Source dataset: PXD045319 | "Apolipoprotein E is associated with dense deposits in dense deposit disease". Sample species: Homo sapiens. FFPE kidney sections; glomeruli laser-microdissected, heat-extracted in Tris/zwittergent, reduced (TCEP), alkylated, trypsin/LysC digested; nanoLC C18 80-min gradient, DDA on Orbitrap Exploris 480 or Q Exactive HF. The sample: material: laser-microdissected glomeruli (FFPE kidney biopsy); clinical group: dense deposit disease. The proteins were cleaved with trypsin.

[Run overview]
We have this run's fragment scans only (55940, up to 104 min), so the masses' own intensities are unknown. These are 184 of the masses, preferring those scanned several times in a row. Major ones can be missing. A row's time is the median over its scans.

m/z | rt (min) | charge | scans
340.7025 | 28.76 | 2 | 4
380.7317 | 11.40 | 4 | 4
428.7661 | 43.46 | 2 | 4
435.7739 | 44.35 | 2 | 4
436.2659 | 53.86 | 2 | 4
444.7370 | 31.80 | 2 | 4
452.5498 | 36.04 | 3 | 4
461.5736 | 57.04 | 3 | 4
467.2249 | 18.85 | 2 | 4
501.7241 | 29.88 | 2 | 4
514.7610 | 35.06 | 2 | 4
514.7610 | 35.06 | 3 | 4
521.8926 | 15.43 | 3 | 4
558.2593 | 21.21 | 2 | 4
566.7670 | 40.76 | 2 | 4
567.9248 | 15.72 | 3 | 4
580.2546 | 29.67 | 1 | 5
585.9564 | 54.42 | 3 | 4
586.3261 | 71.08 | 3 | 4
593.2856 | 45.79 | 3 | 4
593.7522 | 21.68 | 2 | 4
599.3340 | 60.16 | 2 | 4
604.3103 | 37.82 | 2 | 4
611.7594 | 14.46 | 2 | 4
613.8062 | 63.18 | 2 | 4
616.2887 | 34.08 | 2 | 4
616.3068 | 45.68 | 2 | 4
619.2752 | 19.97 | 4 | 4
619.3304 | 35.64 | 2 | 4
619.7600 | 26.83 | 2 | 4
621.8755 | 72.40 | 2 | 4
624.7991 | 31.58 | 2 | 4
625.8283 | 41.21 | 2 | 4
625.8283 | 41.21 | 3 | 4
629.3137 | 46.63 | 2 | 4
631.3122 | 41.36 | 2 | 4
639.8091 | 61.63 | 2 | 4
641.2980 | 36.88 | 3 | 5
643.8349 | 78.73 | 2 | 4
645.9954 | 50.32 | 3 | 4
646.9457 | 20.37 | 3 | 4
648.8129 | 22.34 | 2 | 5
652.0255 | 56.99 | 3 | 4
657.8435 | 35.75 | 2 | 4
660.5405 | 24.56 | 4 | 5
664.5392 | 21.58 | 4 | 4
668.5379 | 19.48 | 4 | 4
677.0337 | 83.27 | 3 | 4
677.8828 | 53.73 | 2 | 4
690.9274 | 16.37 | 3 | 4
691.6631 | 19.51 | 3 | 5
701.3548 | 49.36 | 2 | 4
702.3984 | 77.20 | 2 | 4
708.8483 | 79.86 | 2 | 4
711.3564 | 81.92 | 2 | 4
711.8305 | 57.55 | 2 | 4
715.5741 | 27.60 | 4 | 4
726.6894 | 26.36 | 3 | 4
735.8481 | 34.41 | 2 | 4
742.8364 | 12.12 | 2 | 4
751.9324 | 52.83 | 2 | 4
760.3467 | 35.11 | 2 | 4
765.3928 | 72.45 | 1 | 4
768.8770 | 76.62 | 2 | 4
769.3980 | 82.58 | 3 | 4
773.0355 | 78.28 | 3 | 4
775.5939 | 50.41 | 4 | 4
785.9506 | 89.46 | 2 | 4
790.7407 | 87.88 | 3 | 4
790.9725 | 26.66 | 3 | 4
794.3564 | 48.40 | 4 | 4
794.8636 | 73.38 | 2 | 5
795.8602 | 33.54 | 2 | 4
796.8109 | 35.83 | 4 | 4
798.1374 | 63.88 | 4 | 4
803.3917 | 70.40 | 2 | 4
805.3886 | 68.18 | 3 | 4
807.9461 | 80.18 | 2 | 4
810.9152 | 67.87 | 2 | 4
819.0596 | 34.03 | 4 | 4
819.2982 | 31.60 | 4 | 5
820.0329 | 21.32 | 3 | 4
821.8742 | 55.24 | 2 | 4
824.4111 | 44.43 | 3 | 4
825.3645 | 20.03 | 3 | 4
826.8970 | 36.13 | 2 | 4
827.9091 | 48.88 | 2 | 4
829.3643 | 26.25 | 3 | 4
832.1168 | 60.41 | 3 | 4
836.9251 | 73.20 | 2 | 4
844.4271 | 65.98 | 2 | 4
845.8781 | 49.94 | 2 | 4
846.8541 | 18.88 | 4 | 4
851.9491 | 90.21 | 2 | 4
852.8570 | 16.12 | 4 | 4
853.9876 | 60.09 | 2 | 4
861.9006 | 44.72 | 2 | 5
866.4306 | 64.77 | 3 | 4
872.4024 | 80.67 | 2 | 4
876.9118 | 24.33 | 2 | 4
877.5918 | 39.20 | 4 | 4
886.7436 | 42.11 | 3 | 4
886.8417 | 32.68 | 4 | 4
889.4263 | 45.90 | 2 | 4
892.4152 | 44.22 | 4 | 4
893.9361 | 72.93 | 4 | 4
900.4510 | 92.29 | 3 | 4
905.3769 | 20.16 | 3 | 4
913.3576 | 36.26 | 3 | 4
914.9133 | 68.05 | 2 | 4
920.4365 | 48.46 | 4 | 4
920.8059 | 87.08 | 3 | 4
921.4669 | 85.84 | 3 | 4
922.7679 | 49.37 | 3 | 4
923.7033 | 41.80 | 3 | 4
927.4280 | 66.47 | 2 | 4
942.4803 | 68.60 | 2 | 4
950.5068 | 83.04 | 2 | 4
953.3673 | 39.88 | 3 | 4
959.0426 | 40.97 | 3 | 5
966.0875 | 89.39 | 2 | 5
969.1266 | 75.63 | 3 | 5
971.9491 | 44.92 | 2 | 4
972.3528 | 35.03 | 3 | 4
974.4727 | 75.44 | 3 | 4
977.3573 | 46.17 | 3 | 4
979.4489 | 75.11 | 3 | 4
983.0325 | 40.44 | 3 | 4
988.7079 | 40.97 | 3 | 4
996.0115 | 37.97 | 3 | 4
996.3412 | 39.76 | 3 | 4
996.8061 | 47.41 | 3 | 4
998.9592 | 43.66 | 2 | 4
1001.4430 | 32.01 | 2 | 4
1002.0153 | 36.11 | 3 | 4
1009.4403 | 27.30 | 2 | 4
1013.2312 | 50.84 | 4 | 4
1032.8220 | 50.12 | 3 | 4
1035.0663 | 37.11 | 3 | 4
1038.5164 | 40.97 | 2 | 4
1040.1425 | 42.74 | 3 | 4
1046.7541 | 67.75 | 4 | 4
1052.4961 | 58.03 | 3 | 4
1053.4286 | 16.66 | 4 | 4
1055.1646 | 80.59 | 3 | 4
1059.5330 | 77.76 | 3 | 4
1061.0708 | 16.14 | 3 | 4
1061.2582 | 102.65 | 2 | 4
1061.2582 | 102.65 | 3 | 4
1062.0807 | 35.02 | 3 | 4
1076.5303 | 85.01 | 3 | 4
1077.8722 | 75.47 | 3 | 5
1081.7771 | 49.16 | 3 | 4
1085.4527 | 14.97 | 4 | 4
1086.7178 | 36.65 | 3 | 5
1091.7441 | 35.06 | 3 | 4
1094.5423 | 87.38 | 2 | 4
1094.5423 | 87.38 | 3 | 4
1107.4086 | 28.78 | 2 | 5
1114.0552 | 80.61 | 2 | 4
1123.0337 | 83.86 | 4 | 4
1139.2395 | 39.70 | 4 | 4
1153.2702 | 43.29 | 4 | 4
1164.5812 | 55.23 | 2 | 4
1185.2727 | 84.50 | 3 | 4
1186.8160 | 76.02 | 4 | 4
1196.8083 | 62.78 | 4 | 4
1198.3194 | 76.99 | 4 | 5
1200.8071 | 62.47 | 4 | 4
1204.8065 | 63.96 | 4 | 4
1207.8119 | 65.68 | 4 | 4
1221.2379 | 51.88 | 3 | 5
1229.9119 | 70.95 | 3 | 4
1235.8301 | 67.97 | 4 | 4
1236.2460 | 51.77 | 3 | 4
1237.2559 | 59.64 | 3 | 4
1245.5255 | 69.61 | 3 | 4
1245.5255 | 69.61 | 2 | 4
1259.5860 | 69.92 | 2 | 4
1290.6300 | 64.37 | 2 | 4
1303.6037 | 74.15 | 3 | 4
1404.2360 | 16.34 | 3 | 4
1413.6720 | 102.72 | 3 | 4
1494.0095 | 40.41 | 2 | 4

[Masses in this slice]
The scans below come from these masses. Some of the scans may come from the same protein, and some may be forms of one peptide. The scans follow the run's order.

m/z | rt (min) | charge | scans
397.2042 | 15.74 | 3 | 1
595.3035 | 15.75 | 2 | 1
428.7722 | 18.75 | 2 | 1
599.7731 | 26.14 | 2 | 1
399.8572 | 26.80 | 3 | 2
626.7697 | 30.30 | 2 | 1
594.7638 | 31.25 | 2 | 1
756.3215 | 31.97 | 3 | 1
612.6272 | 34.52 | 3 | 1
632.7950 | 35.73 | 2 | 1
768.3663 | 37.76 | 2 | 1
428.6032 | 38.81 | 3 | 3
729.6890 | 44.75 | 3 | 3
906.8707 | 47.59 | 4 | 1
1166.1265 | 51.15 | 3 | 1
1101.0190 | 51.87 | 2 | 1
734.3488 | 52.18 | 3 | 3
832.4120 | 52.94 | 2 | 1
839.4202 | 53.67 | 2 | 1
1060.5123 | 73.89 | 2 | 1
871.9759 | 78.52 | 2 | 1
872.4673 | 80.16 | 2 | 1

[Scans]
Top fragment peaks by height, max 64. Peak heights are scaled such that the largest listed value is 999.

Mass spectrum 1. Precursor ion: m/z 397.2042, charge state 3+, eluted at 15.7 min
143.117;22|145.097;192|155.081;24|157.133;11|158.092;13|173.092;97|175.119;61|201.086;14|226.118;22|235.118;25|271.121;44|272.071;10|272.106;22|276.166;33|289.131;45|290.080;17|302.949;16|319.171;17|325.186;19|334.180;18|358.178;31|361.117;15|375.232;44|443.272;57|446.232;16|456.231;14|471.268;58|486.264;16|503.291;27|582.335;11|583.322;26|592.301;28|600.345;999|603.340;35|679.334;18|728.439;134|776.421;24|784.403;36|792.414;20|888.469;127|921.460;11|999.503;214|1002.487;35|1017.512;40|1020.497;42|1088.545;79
Potential peptides:
1. TAEC(cam)KPQVTR: 0.99
Source protein: Vitronectin (VTN, P04004)
Identified fragments: 600.345: y5, 999.503: y8-H2O, 145.097: a2, 728.439: y6, 888.469: y7, 173.092: b2, 1088.545: y9, 175.119: y1, 289.131: internal C(cam)K, 375.232: y3, 1017.512: y8, 276.166: y2, 503.291: y4, 583.322: y5-NH3, 155.081: b2-H2O, 226.118: internal PQ, 325.186: internal PQV, 290.080: internal EC(cam), 486.264: y4-NH3, 361.117: internal AEC(cam), 201.086: internal AE, 158.092: y1-NH3, 582.335: y5-H2O, 272.071: internal EC(cam)-H2O

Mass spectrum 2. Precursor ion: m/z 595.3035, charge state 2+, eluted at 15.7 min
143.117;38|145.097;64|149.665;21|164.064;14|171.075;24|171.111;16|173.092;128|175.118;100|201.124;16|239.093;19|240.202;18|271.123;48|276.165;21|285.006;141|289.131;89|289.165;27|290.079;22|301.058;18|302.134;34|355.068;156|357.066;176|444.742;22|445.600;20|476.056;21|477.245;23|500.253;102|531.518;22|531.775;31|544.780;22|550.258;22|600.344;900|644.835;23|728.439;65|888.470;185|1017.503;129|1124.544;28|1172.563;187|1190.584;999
The same neutral mass as scan 1, in a different charge state and at about the same time. Recurring here: that scan's b2, y1, y2, y5, y6, y7 and y8.
Potential peptides:
1. TAEC(cam)KPQVTR: 0.99
Source protein: Vitronectin (VTN, P04004)
Identified fragments: 600.344: y5, 888.470: y7, 1017.503: y8, 173.092: b2, 500.253: y8-H2O²⁺, 175.118: y1, 289.131: internal C(cam)K, 728.439: y6, 145.097: a2, 302.134: b3, 444.742: y7²⁺, 290.079: internal EC(cam), 544.780: y9²⁺, 276.165: y2, 201.124: internal VT

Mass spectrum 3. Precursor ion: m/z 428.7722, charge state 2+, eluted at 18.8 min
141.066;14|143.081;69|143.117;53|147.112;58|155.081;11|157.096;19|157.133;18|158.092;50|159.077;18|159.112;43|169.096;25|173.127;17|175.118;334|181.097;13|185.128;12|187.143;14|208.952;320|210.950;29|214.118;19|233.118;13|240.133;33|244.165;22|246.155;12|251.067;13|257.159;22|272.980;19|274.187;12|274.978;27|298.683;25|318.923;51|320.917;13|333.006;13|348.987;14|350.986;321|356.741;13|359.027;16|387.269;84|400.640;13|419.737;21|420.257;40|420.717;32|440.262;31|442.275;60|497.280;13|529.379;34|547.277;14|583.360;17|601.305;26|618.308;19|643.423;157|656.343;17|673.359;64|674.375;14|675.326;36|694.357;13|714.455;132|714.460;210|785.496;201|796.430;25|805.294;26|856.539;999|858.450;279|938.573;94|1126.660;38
Potential peptides:
1. AAANK(me)LVR: 0.90
Source protein: Myosin-10 (MYH10, P35580)
Identified fragments: 856.539: prec, 175.118: y1, 714.460: y6, 785.496: y7, 643.423: y5, 387.269: y3, 143.081: b2, 158.092: y1-NH3, 420.257: prec-NH3²⁺, 529.379: y4, 257.159: y2-NH3, 214.118: b3, 583.360: b6, 274.187: y2

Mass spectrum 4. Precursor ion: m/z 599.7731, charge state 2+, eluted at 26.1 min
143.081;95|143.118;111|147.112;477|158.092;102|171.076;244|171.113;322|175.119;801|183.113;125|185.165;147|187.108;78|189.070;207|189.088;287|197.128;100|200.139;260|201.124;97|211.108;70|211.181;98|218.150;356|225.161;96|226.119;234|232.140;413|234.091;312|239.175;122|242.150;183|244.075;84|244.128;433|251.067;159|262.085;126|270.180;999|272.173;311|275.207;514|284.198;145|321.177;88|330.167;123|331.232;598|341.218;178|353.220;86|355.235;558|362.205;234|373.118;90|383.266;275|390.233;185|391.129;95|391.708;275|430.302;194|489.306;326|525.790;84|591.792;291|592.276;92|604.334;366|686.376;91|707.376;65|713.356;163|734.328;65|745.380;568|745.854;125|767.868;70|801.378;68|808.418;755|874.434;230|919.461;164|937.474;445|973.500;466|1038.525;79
Potential peptides:
1. C(cam)TEGFN(deam)VDKK: 0.99
Source protein: Vitronectin (VTN, P04004)
Identified fragments: 808.418: y7, 275.207: y2, 147.112: y1, 937.474: y8, 604.334: y5, 489.306: y4, 234.091: a2, 390.233: y3, 919.461: y8-H2O, 262.085: b2, 391.129: b3, 373.118: b3-H2O, 244.075: b2-H2O, 1038.525: y9

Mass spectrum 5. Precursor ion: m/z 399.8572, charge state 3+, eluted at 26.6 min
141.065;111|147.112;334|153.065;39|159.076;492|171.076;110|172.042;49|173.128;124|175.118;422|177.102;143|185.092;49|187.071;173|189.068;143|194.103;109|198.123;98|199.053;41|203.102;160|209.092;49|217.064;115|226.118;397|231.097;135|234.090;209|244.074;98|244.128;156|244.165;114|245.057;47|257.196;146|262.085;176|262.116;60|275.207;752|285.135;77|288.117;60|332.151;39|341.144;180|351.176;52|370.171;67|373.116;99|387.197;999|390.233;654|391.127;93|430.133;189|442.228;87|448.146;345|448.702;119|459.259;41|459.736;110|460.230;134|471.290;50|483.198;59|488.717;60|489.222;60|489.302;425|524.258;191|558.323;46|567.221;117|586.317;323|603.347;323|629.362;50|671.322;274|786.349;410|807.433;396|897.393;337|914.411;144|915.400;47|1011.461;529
Relative to scan 4, this peptide measures about 0.98 Da lighter. The peaks in common include scan 4's b2, b3, y1, y2, y3 and y4. Moved by the same mass: that scan's y5 to 603.347, y7 to 807.433.
Potential peptides:
1. C(cam)TEGFNVDKK: 0.99
Source protein: Vitronectin (VTN, P04004)
Identified fragments: 275.207: y2, 390.233: y3, 489.302: y4, 807.433: y7, 448.146: b4, 147.112: y1, 586.317: y5-NH3, 603.347: y5, 234.090: a2, 262.085: b2, 257.196: y2-H2O, 460.230: y8-NH3²⁺, 459.736: y8-H2O²⁺, 373.116: b3-H2O, 244.074: b2-H2O, 391.127: b3, 288.117: internal TEG, 471.290: y4-H2O
Another precursor seems to contribute: DAPQDFHPDR (3+), giving 175.118: y1, 187.071: b2, 387.197: y3, 524.258: y4, 671.322: y5, 786.349: y6, 914.411: y7, 1011.461: y8

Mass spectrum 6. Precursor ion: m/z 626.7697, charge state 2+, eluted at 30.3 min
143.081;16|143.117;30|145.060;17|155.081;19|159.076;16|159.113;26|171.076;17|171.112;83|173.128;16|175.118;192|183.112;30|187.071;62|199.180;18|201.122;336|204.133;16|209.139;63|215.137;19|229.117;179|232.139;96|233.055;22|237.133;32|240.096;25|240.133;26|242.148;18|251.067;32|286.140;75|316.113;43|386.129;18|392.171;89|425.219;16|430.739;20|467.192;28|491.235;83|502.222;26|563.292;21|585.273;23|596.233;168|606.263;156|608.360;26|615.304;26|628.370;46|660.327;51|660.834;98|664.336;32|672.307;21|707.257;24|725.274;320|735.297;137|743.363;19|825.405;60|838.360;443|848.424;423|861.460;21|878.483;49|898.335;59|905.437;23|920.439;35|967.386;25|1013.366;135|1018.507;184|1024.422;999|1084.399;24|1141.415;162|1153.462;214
Potential peptides:
1. VEGELEEM(diox)ER: 0.90
Source protein: Myosin-10 (MYH10, P35580)
Identified fragments: 1024.422: y8, 838.360: y6, 201.122: a2, 725.274: y5, 1153.462: y9, 175.118: y1, 229.117: b2, 596.233: y4, 286.140: b3, 187.071: internal EG, 316.113: internal EGE, 467.192: y3, 707.257: y5-H2O, 159.076: internal EG-CO

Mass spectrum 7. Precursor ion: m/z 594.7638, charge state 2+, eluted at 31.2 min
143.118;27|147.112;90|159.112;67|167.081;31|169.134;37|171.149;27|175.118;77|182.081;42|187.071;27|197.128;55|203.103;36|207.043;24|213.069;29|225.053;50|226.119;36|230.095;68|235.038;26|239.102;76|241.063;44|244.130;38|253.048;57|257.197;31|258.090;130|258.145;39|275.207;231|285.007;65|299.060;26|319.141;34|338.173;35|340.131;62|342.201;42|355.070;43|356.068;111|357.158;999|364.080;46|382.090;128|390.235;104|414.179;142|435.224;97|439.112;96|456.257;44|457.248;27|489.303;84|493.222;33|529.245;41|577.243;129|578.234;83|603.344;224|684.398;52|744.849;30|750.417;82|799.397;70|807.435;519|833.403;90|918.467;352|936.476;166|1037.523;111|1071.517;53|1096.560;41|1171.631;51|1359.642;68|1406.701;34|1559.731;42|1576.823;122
Against scan 5, the neutral mass is about 9.04 Da lighter. Shared peaks include that scan's y1, y2, y3, y4, y5 and y7. Shifted by that mass: that scan's b2 to 253.048, b3 to 382.090, b4 to 439.112.
Potential peptides:
1. C(triox)TEGFNVDKK: 0.90
Source protein: Vitronectin (VTN, P04004)
Identified fragments: 807.435: y7, 918.467: y8-H2O, 275.207: y2, 603.344: y5, 936.476: y8, 382.090: b3, 1037.523: y9, 390.235: y3, 439.112: b4, 147.112: y1, 489.303: y4, 750.417: y6, 253.048: b2, 225.053: a2, 364.080: b3-H2O, 319.141: internal GFN, 257.197: y2-H2O, 235.038: b2-H2O

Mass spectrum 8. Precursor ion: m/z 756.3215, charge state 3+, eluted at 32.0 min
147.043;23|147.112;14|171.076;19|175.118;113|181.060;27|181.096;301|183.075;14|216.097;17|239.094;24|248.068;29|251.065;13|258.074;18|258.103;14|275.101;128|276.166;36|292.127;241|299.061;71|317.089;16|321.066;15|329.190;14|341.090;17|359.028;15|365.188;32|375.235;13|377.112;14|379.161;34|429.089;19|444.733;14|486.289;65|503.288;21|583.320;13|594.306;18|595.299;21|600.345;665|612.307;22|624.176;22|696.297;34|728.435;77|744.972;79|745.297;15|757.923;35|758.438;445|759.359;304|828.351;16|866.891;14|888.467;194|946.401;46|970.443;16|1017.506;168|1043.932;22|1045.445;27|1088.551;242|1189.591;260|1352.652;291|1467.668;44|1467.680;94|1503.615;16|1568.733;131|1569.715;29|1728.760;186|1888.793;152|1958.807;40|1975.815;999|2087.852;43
Against scan 2, the neutral mass is about 1077.35 Da heavier. Shared peaks include scan 2's y1, y2, y5, y6, y7, y7²⁺ and y8.
Potential peptides:
1. YQSC(cam)C(cam)TDYTAEC(cam)KPQVTR: 0.99
Source protein: Vitronectin (VTN, P04004)
Identified fragments: 1975.815: y16, 600.345: y5, 1352.652: y11, 1189.591: y10, 1088.551: y9, 292.127: b2, 888.467: y7, 1728.760: y14, 1017.506: y8, 1888.793: y15, 1568.733: y13, 275.101: b2-NH3, 175.118: y1, 1467.680: y12, 728.435: y6, 1958.807: y16-NH3, 276.166: y2, 379.161: b3, 248.068: internal SC(cam), 1043.932: y17-NH3²⁺, 503.288: y4, 595.299: y10²⁺, 216.097: internal QS, 321.066: internal C(cam)C(cam), 377.112: internal C(cam)TD, 444.733: y7²⁺, 583.320: y5-NH3, 375.235: y3

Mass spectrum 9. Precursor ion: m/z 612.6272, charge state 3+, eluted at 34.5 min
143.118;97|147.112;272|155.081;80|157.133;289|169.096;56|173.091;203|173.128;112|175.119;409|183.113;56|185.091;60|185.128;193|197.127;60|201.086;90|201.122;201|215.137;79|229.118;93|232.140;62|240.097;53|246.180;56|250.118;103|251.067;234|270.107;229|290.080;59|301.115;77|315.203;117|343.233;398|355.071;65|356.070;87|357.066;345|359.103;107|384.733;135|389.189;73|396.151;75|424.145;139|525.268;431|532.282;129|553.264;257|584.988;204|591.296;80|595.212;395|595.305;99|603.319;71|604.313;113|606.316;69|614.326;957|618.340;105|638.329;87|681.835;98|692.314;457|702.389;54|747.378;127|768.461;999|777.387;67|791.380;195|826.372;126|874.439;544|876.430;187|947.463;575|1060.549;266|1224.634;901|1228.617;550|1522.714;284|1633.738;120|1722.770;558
Potential peptides:
1. IAEC(cam)SSQLAEEEEK(me)AK: 0.60
2. IAEC(cam)SSQLAEEE(me)EKAK: 0.10
3. IAEC(cam)SSQLAEEEE(me)KAK: 0.10
Source protein: Myosin-10 (MYH10, P35580)
Identified fragments for the first candidate: 947.463: y8, 1722.770: y15, 343.233: y3-NH3, 157.133: a2, 1522.714: y13, 147.112: y1, 1060.549: y9, 201.122: y2-NH3, 185.128: b2, 876.430: y7, 747.378: y6, 826.372: y14²⁺, 1633.738: y14-H2O, 618.340: y5, 681.835: y12²⁺, 638.329: y11²⁺

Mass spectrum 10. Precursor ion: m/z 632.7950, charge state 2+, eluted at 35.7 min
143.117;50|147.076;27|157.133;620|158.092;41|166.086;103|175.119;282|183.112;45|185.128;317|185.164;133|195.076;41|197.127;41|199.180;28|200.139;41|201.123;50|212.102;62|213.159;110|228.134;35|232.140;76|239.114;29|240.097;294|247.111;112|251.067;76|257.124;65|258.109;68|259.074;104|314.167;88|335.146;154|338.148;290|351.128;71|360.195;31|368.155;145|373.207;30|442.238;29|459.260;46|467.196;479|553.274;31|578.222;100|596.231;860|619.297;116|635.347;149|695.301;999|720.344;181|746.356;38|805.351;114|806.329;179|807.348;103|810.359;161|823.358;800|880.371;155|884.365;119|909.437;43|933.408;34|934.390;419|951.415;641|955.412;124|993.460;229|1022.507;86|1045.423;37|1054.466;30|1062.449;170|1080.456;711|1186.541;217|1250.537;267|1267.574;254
Potential peptides:
1. ALEQQVEEM(diox)R: 0.90
Source protein: Myosin-10 (MYH10, P35580)
Identified fragments: 695.301: y5, 596.231: y4, 823.358: y6, 1080.456: y8, 951.415: y7, 157.133: a2, 934.390: y7-NH3, 185.128: b2, 240.097: internal EQ-H2O, 338.148: y2, 175.119: y1, 806.329: y6-NH3, 1062.449: y8-H2O, 805.351: y6-H2O, 578.222: y4-H2O, 314.167: b3, 258.109: internal EQ, 257.124: internal QQ, 200.139: internal QV-CO, 158.092: y1-NH3, 228.134: internal QV, 933.408: y7-H2O

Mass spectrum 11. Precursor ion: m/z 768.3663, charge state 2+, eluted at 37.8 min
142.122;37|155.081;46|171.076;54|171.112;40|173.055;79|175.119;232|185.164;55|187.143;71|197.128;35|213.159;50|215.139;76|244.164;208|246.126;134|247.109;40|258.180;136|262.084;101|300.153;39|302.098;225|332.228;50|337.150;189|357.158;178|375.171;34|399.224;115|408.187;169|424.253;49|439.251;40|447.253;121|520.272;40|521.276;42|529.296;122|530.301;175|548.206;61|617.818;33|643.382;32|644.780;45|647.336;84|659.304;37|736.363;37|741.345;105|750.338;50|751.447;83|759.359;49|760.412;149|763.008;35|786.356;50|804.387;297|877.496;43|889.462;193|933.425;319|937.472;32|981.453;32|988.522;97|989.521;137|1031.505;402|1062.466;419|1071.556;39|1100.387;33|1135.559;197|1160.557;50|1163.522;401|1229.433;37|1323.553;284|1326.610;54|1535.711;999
Potential peptides:
1. GDEVM(ox)VELAEN(deam)GKK: 0.95
Source protein: Myosin-10 (MYH10, P35580)
Identified fragments: 1535.711: prec, 302.098: b3, 1135.559: y10, 889.462: y8, 760.412: y7, 258.180: y2-NH3, 447.253: y4, 988.522: y9, 647.336: y6, 173.055: b2, 548.206: b5, 332.228: y3, 759.359: prec-H2O²⁺, 736.363: prec-CH4SO²⁺, 617.818: y11²⁺

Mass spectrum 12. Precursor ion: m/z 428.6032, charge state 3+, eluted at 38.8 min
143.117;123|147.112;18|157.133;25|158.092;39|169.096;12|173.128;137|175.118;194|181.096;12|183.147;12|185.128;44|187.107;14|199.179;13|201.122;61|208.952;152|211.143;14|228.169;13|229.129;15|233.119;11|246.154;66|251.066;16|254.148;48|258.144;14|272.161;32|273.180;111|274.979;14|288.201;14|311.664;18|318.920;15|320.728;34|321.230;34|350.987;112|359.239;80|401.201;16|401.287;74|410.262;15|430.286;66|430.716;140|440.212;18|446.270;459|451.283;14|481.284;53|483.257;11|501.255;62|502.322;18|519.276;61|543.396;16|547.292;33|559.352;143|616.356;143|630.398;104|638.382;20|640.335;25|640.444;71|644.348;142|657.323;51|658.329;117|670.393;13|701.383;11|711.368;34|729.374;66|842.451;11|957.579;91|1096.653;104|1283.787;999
Potential peptides:
1. AVRPGYPK(me)LIR: 0.90
Source protein: Vitronectin (VTN, P04004)
Identified fragments: 1283.787: prec, 175.118: y1, 616.356: a6, 644.348: b6, 143.117: a2, 1096.653: y9-NH3, 957.579: y8, 401.287: y3, 640.444: y5, 481.284: b5, 158.092: y1-NH3, 320.728: y5²⁺, 543.396: y4, 288.201: y2, 670.393: internal PGYPK(me)L

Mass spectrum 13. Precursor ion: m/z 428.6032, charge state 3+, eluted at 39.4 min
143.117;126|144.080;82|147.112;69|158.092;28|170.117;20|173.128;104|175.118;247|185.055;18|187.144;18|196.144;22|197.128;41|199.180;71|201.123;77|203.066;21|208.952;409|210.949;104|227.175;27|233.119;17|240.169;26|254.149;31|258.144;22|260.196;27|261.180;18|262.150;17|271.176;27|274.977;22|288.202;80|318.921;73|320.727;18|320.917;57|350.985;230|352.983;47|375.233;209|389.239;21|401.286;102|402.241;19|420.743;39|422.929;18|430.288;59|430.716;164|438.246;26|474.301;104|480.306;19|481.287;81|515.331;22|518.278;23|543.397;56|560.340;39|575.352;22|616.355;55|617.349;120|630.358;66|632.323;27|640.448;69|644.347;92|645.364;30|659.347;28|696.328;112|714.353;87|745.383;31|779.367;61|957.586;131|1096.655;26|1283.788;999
Same precursor as scan 12. The peaks in common include that scan's b6, y1, y2, y3, y4, y5, y5²⁺ and y8.
Potential peptides:
1. AVRPGYPK(me)LIR: 0.90
Source protein: Vitronectin (VTN, P04004)
Identified fragments: 1283.788: prec, 175.118: y1, 957.586: y8, 143.117: a2, 401.286: y3, 644.347: b6, 481.287: b5, 288.202: y2, 640.448: y5, 543.397: y4, 616.355: a6, 158.092: y1-NH3, 271.176: y2-NH3, 1096.655: y9-NH3, 422.929: prec-NH3³⁺, 320.727: y5²⁺

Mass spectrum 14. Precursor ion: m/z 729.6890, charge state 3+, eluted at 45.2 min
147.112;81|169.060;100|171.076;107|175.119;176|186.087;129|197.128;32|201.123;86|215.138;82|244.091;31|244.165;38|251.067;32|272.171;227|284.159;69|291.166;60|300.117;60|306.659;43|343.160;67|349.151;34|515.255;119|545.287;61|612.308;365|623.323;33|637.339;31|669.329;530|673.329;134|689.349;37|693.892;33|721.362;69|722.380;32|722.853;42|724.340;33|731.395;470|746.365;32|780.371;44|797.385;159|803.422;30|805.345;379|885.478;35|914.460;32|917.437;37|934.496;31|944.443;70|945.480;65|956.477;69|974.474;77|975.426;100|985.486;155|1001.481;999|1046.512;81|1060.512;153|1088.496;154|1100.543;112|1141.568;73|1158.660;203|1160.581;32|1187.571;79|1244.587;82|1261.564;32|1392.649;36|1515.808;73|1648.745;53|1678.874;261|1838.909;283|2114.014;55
Potential peptides:
1. GQYC(cam)YELDEK(me)AVRPGYPK: 0.65
2. GQYC(cam)YELDE(me)KAVRPGYPK: 0.15
3. GQYC(cam)YELDEKAVR(me)PGYPK: 0.05
Source protein: Vitronectin (VTN, P04004)
Identified fragments for the first candidate: 1001.481: y16²⁺, 1838.909: y15, 1678.874: y14, 1158.660: y10, 186.087: b2, 169.060: b2-NH3, 147.112: y1, 1515.808: y13, 244.165: y2, 349.151: b3, 693.892: y12²⁺, 637.339: y11²⁺

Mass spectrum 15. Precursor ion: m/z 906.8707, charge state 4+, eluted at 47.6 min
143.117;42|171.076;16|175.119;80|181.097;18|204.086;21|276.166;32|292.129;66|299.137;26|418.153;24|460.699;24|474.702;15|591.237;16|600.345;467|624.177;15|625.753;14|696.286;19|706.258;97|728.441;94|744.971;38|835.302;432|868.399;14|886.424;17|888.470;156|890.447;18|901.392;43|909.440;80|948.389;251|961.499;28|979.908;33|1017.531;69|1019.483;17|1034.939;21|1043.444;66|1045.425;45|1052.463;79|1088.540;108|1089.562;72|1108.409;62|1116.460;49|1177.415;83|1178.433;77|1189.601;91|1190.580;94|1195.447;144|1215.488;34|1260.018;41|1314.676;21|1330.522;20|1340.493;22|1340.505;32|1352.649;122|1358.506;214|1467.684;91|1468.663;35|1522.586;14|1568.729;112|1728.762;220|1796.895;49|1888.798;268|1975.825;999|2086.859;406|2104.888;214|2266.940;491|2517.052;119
Against scan 8, the neutral mass is about 1357.51 Da heavier. The peaks in common include that scan's y9, y10, y11, y12, y13, y14, y15 and y16.
Potential peptides:
1. K(me)C(cam)QC(cam)DELC(cam)SYYQSC(cam)C(cam)TDYTAEC(cam)KPQVTR: 0.90
Source protein: Vitronectin (VTN, P04004)
Identified fragments: 1975.825: y16, 2266.940: y18, 600.345: y5, 835.302: b6, 2086.859: y17-NH3, 1888.798: y15, 948.389: b7, 1728.762: y14, 1358.506: b10, 888.470: y7, 1195.447: b9, 1352.649: y11, 2517.052: y20, 1568.729: y13, 1088.540: y9, 706.258: b5, 728.441: y6, 1189.601: y10, 1467.684: y12, 175.119: y1, 1052.463: y17²⁺, 1178.433: b9-NH3, 1043.444: y17-H2O²⁺, 292.129: internal YQ, 1108.409: b8, 1215.488: y19²⁺, 979.908: y16-NH3²⁺, 276.166: y2, 1340.505: b10-H2O, 418.153: b6²⁺, 1330.522: y21-NH3²⁺, 591.237: b4, 474.702: b7²⁺

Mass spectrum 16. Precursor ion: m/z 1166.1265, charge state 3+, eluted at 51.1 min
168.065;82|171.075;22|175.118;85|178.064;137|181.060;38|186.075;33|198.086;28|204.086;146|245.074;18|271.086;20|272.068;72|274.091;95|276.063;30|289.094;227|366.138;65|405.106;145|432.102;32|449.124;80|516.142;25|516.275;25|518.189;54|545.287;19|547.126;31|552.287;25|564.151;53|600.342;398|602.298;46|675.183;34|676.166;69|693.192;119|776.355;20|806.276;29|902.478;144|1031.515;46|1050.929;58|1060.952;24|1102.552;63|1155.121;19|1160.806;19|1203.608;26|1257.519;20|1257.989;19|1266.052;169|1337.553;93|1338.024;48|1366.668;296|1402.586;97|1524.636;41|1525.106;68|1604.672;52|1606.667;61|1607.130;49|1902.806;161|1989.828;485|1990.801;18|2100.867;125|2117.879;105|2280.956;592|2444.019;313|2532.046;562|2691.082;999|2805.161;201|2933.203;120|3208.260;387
Against scan 8, the neutral mass is about 1229.41 Da heavier. Recurring here: that scan's y1 and y5. Moved by the same mass: that scan's y7 to 2117.879 (y17 here).
Potential peptides:
1. C(cam)QC(cam)DELC(cam)SYYQSC(cam)C(cam)TDYTAEC(cam)K(me)PQVTR: 0.90
Source protein: Vitronectin (VTN, P04004)
Identified fragments: 2691.082: y21, 2280.956: y18, 1989.828: y16, 600.342: y5, 3208.260: y25, 2444.019: y19, 1366.668: y11, 289.094: b2, 1902.806: y15, 405.106: internal C(cam)DE, 902.478: y7, 2100.867: y17-NH3, 2933.203: y23, 693.192: b5, 2117.879: y17, 1402.586: y22²⁺, 175.118: y1, 449.124: b3, 272.068: b2-NH3, 676.166: b5-NH3, 1102.552: y9, 1050.929: y17-NH3²⁺, 518.189: internal C(cam)DEL, 564.151: b4, 1031.515: y8, 675.183: b5-H2O, 432.102: b3-NH3, 547.126: b4-NH3, 276.063: internal C(cam)D, 806.276: b6, 1203.608: y10, 271.086: b2-H2O, 1257.519: y20-NH3²⁺, 245.074: internal DE

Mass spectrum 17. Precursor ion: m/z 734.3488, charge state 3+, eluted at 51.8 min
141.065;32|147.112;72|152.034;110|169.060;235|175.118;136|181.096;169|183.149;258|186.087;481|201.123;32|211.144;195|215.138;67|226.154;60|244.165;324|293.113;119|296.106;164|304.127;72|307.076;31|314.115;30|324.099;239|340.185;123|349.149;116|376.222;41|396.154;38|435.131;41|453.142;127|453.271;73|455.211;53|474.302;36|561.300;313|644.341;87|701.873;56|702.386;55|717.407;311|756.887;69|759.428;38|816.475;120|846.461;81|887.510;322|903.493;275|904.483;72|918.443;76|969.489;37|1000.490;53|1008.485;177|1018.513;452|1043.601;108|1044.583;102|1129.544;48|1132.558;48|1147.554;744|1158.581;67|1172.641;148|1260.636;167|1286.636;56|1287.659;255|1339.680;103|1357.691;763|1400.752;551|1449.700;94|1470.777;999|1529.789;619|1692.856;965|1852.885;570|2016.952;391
Potential peptides:
1. GQYC(cam)YELDEK(fo)AVRPGYPK: 0.90
Source protein: Vitronectin (VTN, P04004)
Identified fragments: 1692.856: y14, 1529.789: y13, 1852.885: y15, 1400.752: y12, 186.087: b2, 244.165: y2, 887.510: y8, 561.300: y5, 717.407: y6, 1287.659: y11, 324.099: internal YC(cam), 169.060: b2-NH3, 1008.485: y16²⁺, 296.106: internal YC(cam)-CO, 1172.641: y10, 453.142: internal C(cam)YE, 816.475: y7, 293.113: internal YE, 349.149: b3, 1043.601: y9, 644.341: y11²⁺, 918.443: y15-NH3²⁺, 147.112: y1, 756.887: y13-NH3²⁺, 226.154: y2-H2O, 435.131: internal C(cam)YE-H2O

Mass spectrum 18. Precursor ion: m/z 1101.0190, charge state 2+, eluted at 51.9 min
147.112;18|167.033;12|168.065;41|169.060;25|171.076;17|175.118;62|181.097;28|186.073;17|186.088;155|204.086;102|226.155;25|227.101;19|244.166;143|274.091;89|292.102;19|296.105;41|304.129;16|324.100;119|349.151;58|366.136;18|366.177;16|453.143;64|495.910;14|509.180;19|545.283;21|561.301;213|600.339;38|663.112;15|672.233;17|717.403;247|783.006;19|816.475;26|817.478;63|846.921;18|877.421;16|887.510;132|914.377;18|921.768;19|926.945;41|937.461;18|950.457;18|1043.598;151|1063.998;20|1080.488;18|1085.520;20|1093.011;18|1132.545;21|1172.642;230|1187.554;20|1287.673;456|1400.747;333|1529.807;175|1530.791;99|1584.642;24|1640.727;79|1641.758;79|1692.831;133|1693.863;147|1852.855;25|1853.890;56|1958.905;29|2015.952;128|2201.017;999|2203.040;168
The same neutral mass as scan 17, in a different charge state and at about the same time. The peaks in common include scan 17's y8, y9, y10, y11, y12, y13, y14 and y15.
Potential peptides:
1. GQYC(cam)YELDEK(fo)AVRPGYPK: 0.90
Source protein: Vitronectin (VTN, P04004)
Identified fragments: 2201.017: prec, 1287.673: y11, 1400.747: y12, 717.403: y6, 1172.642: y10, 561.301: y5, 1529.807: y13, 186.088: b2, 1043.598: y9, 244.166: y2, 1692.831: y14, 887.510: y8, 2015.952: y16, 324.100: internal YC(cam), 1640.727: b13, 453.143: internal C(cam)YE, 349.151: b3, 296.105: internal YC(cam)-CO, 926.945: y15²⁺, 816.475: y7, 169.060: b2-NH3, 1852.855: y15, 226.155: y2-H2O, 1063.998: y17-NH3²⁺, 509.180: b4, 846.921: y14²⁺, 914.377: b7, 147.112: y1, 672.233: b5

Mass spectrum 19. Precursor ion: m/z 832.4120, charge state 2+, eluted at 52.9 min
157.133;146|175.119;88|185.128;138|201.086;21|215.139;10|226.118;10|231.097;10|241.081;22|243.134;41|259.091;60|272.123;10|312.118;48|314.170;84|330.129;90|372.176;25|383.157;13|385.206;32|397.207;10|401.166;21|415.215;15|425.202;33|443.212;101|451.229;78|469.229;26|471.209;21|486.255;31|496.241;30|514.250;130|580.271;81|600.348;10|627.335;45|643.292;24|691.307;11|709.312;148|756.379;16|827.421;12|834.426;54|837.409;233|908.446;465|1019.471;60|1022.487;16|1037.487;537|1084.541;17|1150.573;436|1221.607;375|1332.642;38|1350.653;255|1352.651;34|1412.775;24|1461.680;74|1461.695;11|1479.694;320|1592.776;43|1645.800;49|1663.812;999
Potential peptides:
1. ALEEALEAKEEFER: 0.99
Source protein: Myosin-10 (MYH10, P35580)
Identified fragments: 1663.812: prec, 1037.487: y8, 908.446: y7, 1150.573: y9, 1221.607: y10, 1479.694: y12, 1350.653: y11, 837.409: y6, 709.312: y5, 157.133: a2, 185.128: b2, 514.250: b5, 443.212: b4, 330.129: internal EEA, 175.119: y1, 314.170: b3, 580.271: y4, 451.229: y3, 1461.680: y12-H2O, 1019.471: y8-H2O, 259.091: internal EE, 312.118: internal EEA-H2O, 627.335: b6, 1592.776: y13, 243.134: internal LE, 1332.642: y11-H2O, 425.202: b4-H2O, 385.206: internal ALEA, 486.255: a5, 496.241: b5-H2O, 372.176: internal LEE, 241.081: internal EE-H2O, 201.086: internal EA, 1084.541: b10, 756.379: b7, 415.215: a4, 691.307: y5-H2O, 215.139: internal LE-CO, 231.097: internal EE-CO

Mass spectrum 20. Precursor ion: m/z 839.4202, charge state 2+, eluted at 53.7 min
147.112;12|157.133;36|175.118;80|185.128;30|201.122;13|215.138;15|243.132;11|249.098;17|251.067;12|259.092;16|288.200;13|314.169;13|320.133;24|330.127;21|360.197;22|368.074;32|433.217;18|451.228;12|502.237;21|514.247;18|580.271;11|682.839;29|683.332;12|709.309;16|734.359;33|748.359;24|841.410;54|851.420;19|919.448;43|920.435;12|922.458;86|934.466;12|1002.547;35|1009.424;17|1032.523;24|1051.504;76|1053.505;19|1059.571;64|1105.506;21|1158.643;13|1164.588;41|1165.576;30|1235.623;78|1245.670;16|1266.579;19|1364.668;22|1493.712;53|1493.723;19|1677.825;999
Compared with scan 19, the neutral mass is about 14.02 Da heavier. Shared peaks include scan 19's b2, b3, b5, y1, y3, y4 and y5. Moved by the same mass: scan 19's y6 to 851.420, y7 to 922.458, y8 to 1051.504, y9 to 1164.588, y10 to 1235.623.
Potential peptides:
1. ALEEALEAK(me)EEFER: 0.90
Source protein: Myosin-10 (MYH10, P35580)
Identified fragments: 1677.825: prec, 922.458: y7, 175.118: y1, 1235.623: y10, 1051.504: y8, 1493.712: y12, 1164.588: y9, 157.133: a2, 185.128: b2, 682.839: y11²⁺, 1364.668: y11, 330.127: internal EEA, 851.420: y6, 514.247: b5, 433.217: y3-H2O, 709.309: y5, 314.169: b3, 451.228: y3, 580.271: y4

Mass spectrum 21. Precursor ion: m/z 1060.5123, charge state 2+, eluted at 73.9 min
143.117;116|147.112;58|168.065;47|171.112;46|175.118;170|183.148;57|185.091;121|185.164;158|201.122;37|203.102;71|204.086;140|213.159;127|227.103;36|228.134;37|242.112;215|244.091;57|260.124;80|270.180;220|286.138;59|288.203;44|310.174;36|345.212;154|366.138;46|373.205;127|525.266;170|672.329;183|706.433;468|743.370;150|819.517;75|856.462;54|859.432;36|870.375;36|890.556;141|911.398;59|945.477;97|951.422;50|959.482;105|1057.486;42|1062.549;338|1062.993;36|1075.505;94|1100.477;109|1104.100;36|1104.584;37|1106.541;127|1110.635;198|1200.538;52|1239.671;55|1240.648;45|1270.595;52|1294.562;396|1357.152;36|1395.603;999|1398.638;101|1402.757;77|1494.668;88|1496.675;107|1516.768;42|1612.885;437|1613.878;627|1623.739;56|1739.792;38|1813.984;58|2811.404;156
Potential peptides:
1. IVGLDQVTGM(diox)TETAFGSAYK: 0.85
Source protein: Myosin-10 (MYH10, P35580)
Identified fragments: 1395.603: y13, 1294.562: y12, 270.180: b3, 672.329: y6, 525.266: y5, 185.164: a2, 743.370: y7, 213.159: b2, 1494.668: y14, 286.138: internal GLD, 147.112: y1, 1057.486: y10-NH3, 1739.792: b17, 310.174: y2

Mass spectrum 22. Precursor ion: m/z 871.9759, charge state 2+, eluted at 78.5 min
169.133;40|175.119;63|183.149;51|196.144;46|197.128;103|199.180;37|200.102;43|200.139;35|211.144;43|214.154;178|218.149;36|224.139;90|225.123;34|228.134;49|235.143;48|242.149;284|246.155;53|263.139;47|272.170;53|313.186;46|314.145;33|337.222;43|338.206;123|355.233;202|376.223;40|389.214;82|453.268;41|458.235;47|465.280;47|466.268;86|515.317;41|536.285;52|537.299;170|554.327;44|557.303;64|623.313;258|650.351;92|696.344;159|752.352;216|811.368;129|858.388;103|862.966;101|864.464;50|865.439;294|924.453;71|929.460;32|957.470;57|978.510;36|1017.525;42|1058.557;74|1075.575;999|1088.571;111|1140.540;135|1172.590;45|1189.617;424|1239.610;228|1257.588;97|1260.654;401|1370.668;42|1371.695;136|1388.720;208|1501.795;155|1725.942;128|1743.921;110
Potential peptides:
1. QLLQANPILESFGNAK: 0.99
Source protein: Myosin-10 (MYH10, P35580)
Identified fragments: 1075.575: y10, 1189.617: y11, 1260.654: y12, 865.439: y8, 242.149: b2, 623.313: y6, 752.352: y7, 1388.720: y13, 355.233: b3, 214.154: a2, 537.299: b5-NH3, 1501.795: y14, 1371.695: y13-NH3, 338.206: b3-NH3, 862.966: prec-H2O²⁺, 224.139: b2-H2O, 466.268: b4-NH3, 389.214: y4, 1058.557: y10-NH3, 536.285: y5, 183.149: internal PI-CO, 465.280: b4-H2O, 313.186: internal LQA, 1172.590: y11-NH3, 554.327: b5, 200.102: internal QA, 211.144: internal PI, 337.222: b3-H2O, 453.268: internal PILE, 218.149: y2, 200.139: y2-H2O, 225.123: b2-NH3, 314.145: internal QAN

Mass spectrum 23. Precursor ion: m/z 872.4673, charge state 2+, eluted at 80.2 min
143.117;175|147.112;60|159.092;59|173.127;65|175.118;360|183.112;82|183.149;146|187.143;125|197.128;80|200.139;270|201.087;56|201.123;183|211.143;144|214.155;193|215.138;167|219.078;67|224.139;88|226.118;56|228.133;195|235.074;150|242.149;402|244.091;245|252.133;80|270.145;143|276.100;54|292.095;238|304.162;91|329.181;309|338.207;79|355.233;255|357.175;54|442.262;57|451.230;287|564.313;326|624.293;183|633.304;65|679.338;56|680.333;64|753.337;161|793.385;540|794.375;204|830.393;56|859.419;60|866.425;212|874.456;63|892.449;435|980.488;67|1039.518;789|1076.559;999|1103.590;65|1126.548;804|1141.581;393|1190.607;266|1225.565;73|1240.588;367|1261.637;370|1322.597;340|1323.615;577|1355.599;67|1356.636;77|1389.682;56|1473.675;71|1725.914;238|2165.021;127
Compared with scan 22, the neutral mass is about 0.98 Da heavier. The peaks in common include that scan's b2 and b3. Moved by the same mass: scan 22's y6 to 624.293, y7 to 753.337, y8 to 866.425, y10 to 1076.559, y11 to 1190.607.
Potential peptides:
1. QLLQANPILESFGN(deam)AK: 0.90
Source protein: Myosin-10 (MYH10, P35580)
Identified fragments: 1076.559: y10, 242.149: b2, 1261.637: y12, 200.139: y2-H2O, 1190.607: y11, 355.233: b3, 244.091: internal GN(deam)A, 866.425: y8, 214.155: a2, 624.293: y6, 201.123: y2-NH3, 753.337: y7, 224.139: b2-H2O, 338.207: b3-NH3, 147.112: y1, 1389.682: y13

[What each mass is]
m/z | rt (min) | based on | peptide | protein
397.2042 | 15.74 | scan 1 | TAEC(cam)KPQVTR | VTN
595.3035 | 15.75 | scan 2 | TAEC(cam)KPQVTR | VTN
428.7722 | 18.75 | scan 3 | AAANK(me)LVR | MYH10
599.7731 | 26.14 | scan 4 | C(cam)TEGFN(deam)VDKK | VTN
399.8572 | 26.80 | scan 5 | C(cam)TEGFNVDKK | VTN
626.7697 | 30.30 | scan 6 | VEGELEEM(diox)ER | MYH10
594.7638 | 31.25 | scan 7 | C(triox)TEGFNVDKK | VTN
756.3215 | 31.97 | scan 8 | YQSC(cam)C(cam)TDYTAEC(cam)KPQVTR | VTN
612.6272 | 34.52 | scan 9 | IAEC(cam)SSQLAEEEEK(me)AK (site uncertain) | MYH10
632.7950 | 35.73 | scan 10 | ALEQQVEEM(diox)R | MYH10
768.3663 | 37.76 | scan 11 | GDEVM(ox)VELAEN(deam)GKK | MYH10
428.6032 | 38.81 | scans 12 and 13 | AVRPGYPK(me)LIR | VTN
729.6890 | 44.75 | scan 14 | GQYC(cam)YELDEK(me)AVRPGYPK (site uncertain) | VTN
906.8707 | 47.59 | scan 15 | K(me)C(cam)QC(cam)DELC(cam)SYYQSC(cam)C(cam)TDYTAEC(cam)KPQVTR | VTN
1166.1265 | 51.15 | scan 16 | C(cam)QC(cam)DELC(cam)SYYQSC(cam)C(cam)TDYTAEC(cam)K(me)PQVTR | VTN
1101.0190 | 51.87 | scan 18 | GQYC(cam)YELDEK(fo)AVRPGYPK | VTN
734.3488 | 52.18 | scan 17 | GQYC(cam)YELDEK(fo)AVRPGYPK | VTN
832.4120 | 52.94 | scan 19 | ALEEALEAKEEFER | MYH10
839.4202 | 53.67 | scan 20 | ALEEALEAK(me)EEFER | MYH10
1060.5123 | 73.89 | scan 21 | IVGLDQVTGM(diox)TETAFGSAYK | MYH10
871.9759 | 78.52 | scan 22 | QLLQANPILESFGNAK | MYH10
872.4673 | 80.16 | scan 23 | QLLQANPILESFGN(deam)AK | MYH10

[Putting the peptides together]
- Scans 1, 2, 4, 5, 7, 8, 12, 13, 14, 15, 16, 17 and 18: 7 peptides of Vitronectin (VTN, P04004). These scans cover residues 28-64 and 177-197 of its 478 residues.
- Scans 3, 6, 9, 10, 11, 19, 20, 21, 22 and 23: 8 peptides of Myosin-10 (MYH10, P35580). These scans cover residues 55-68, 217-232, 625-644, 871-880, 1008-1023, 1491-1504, 1536-1545 and 1838-1845 of its 1976 residues.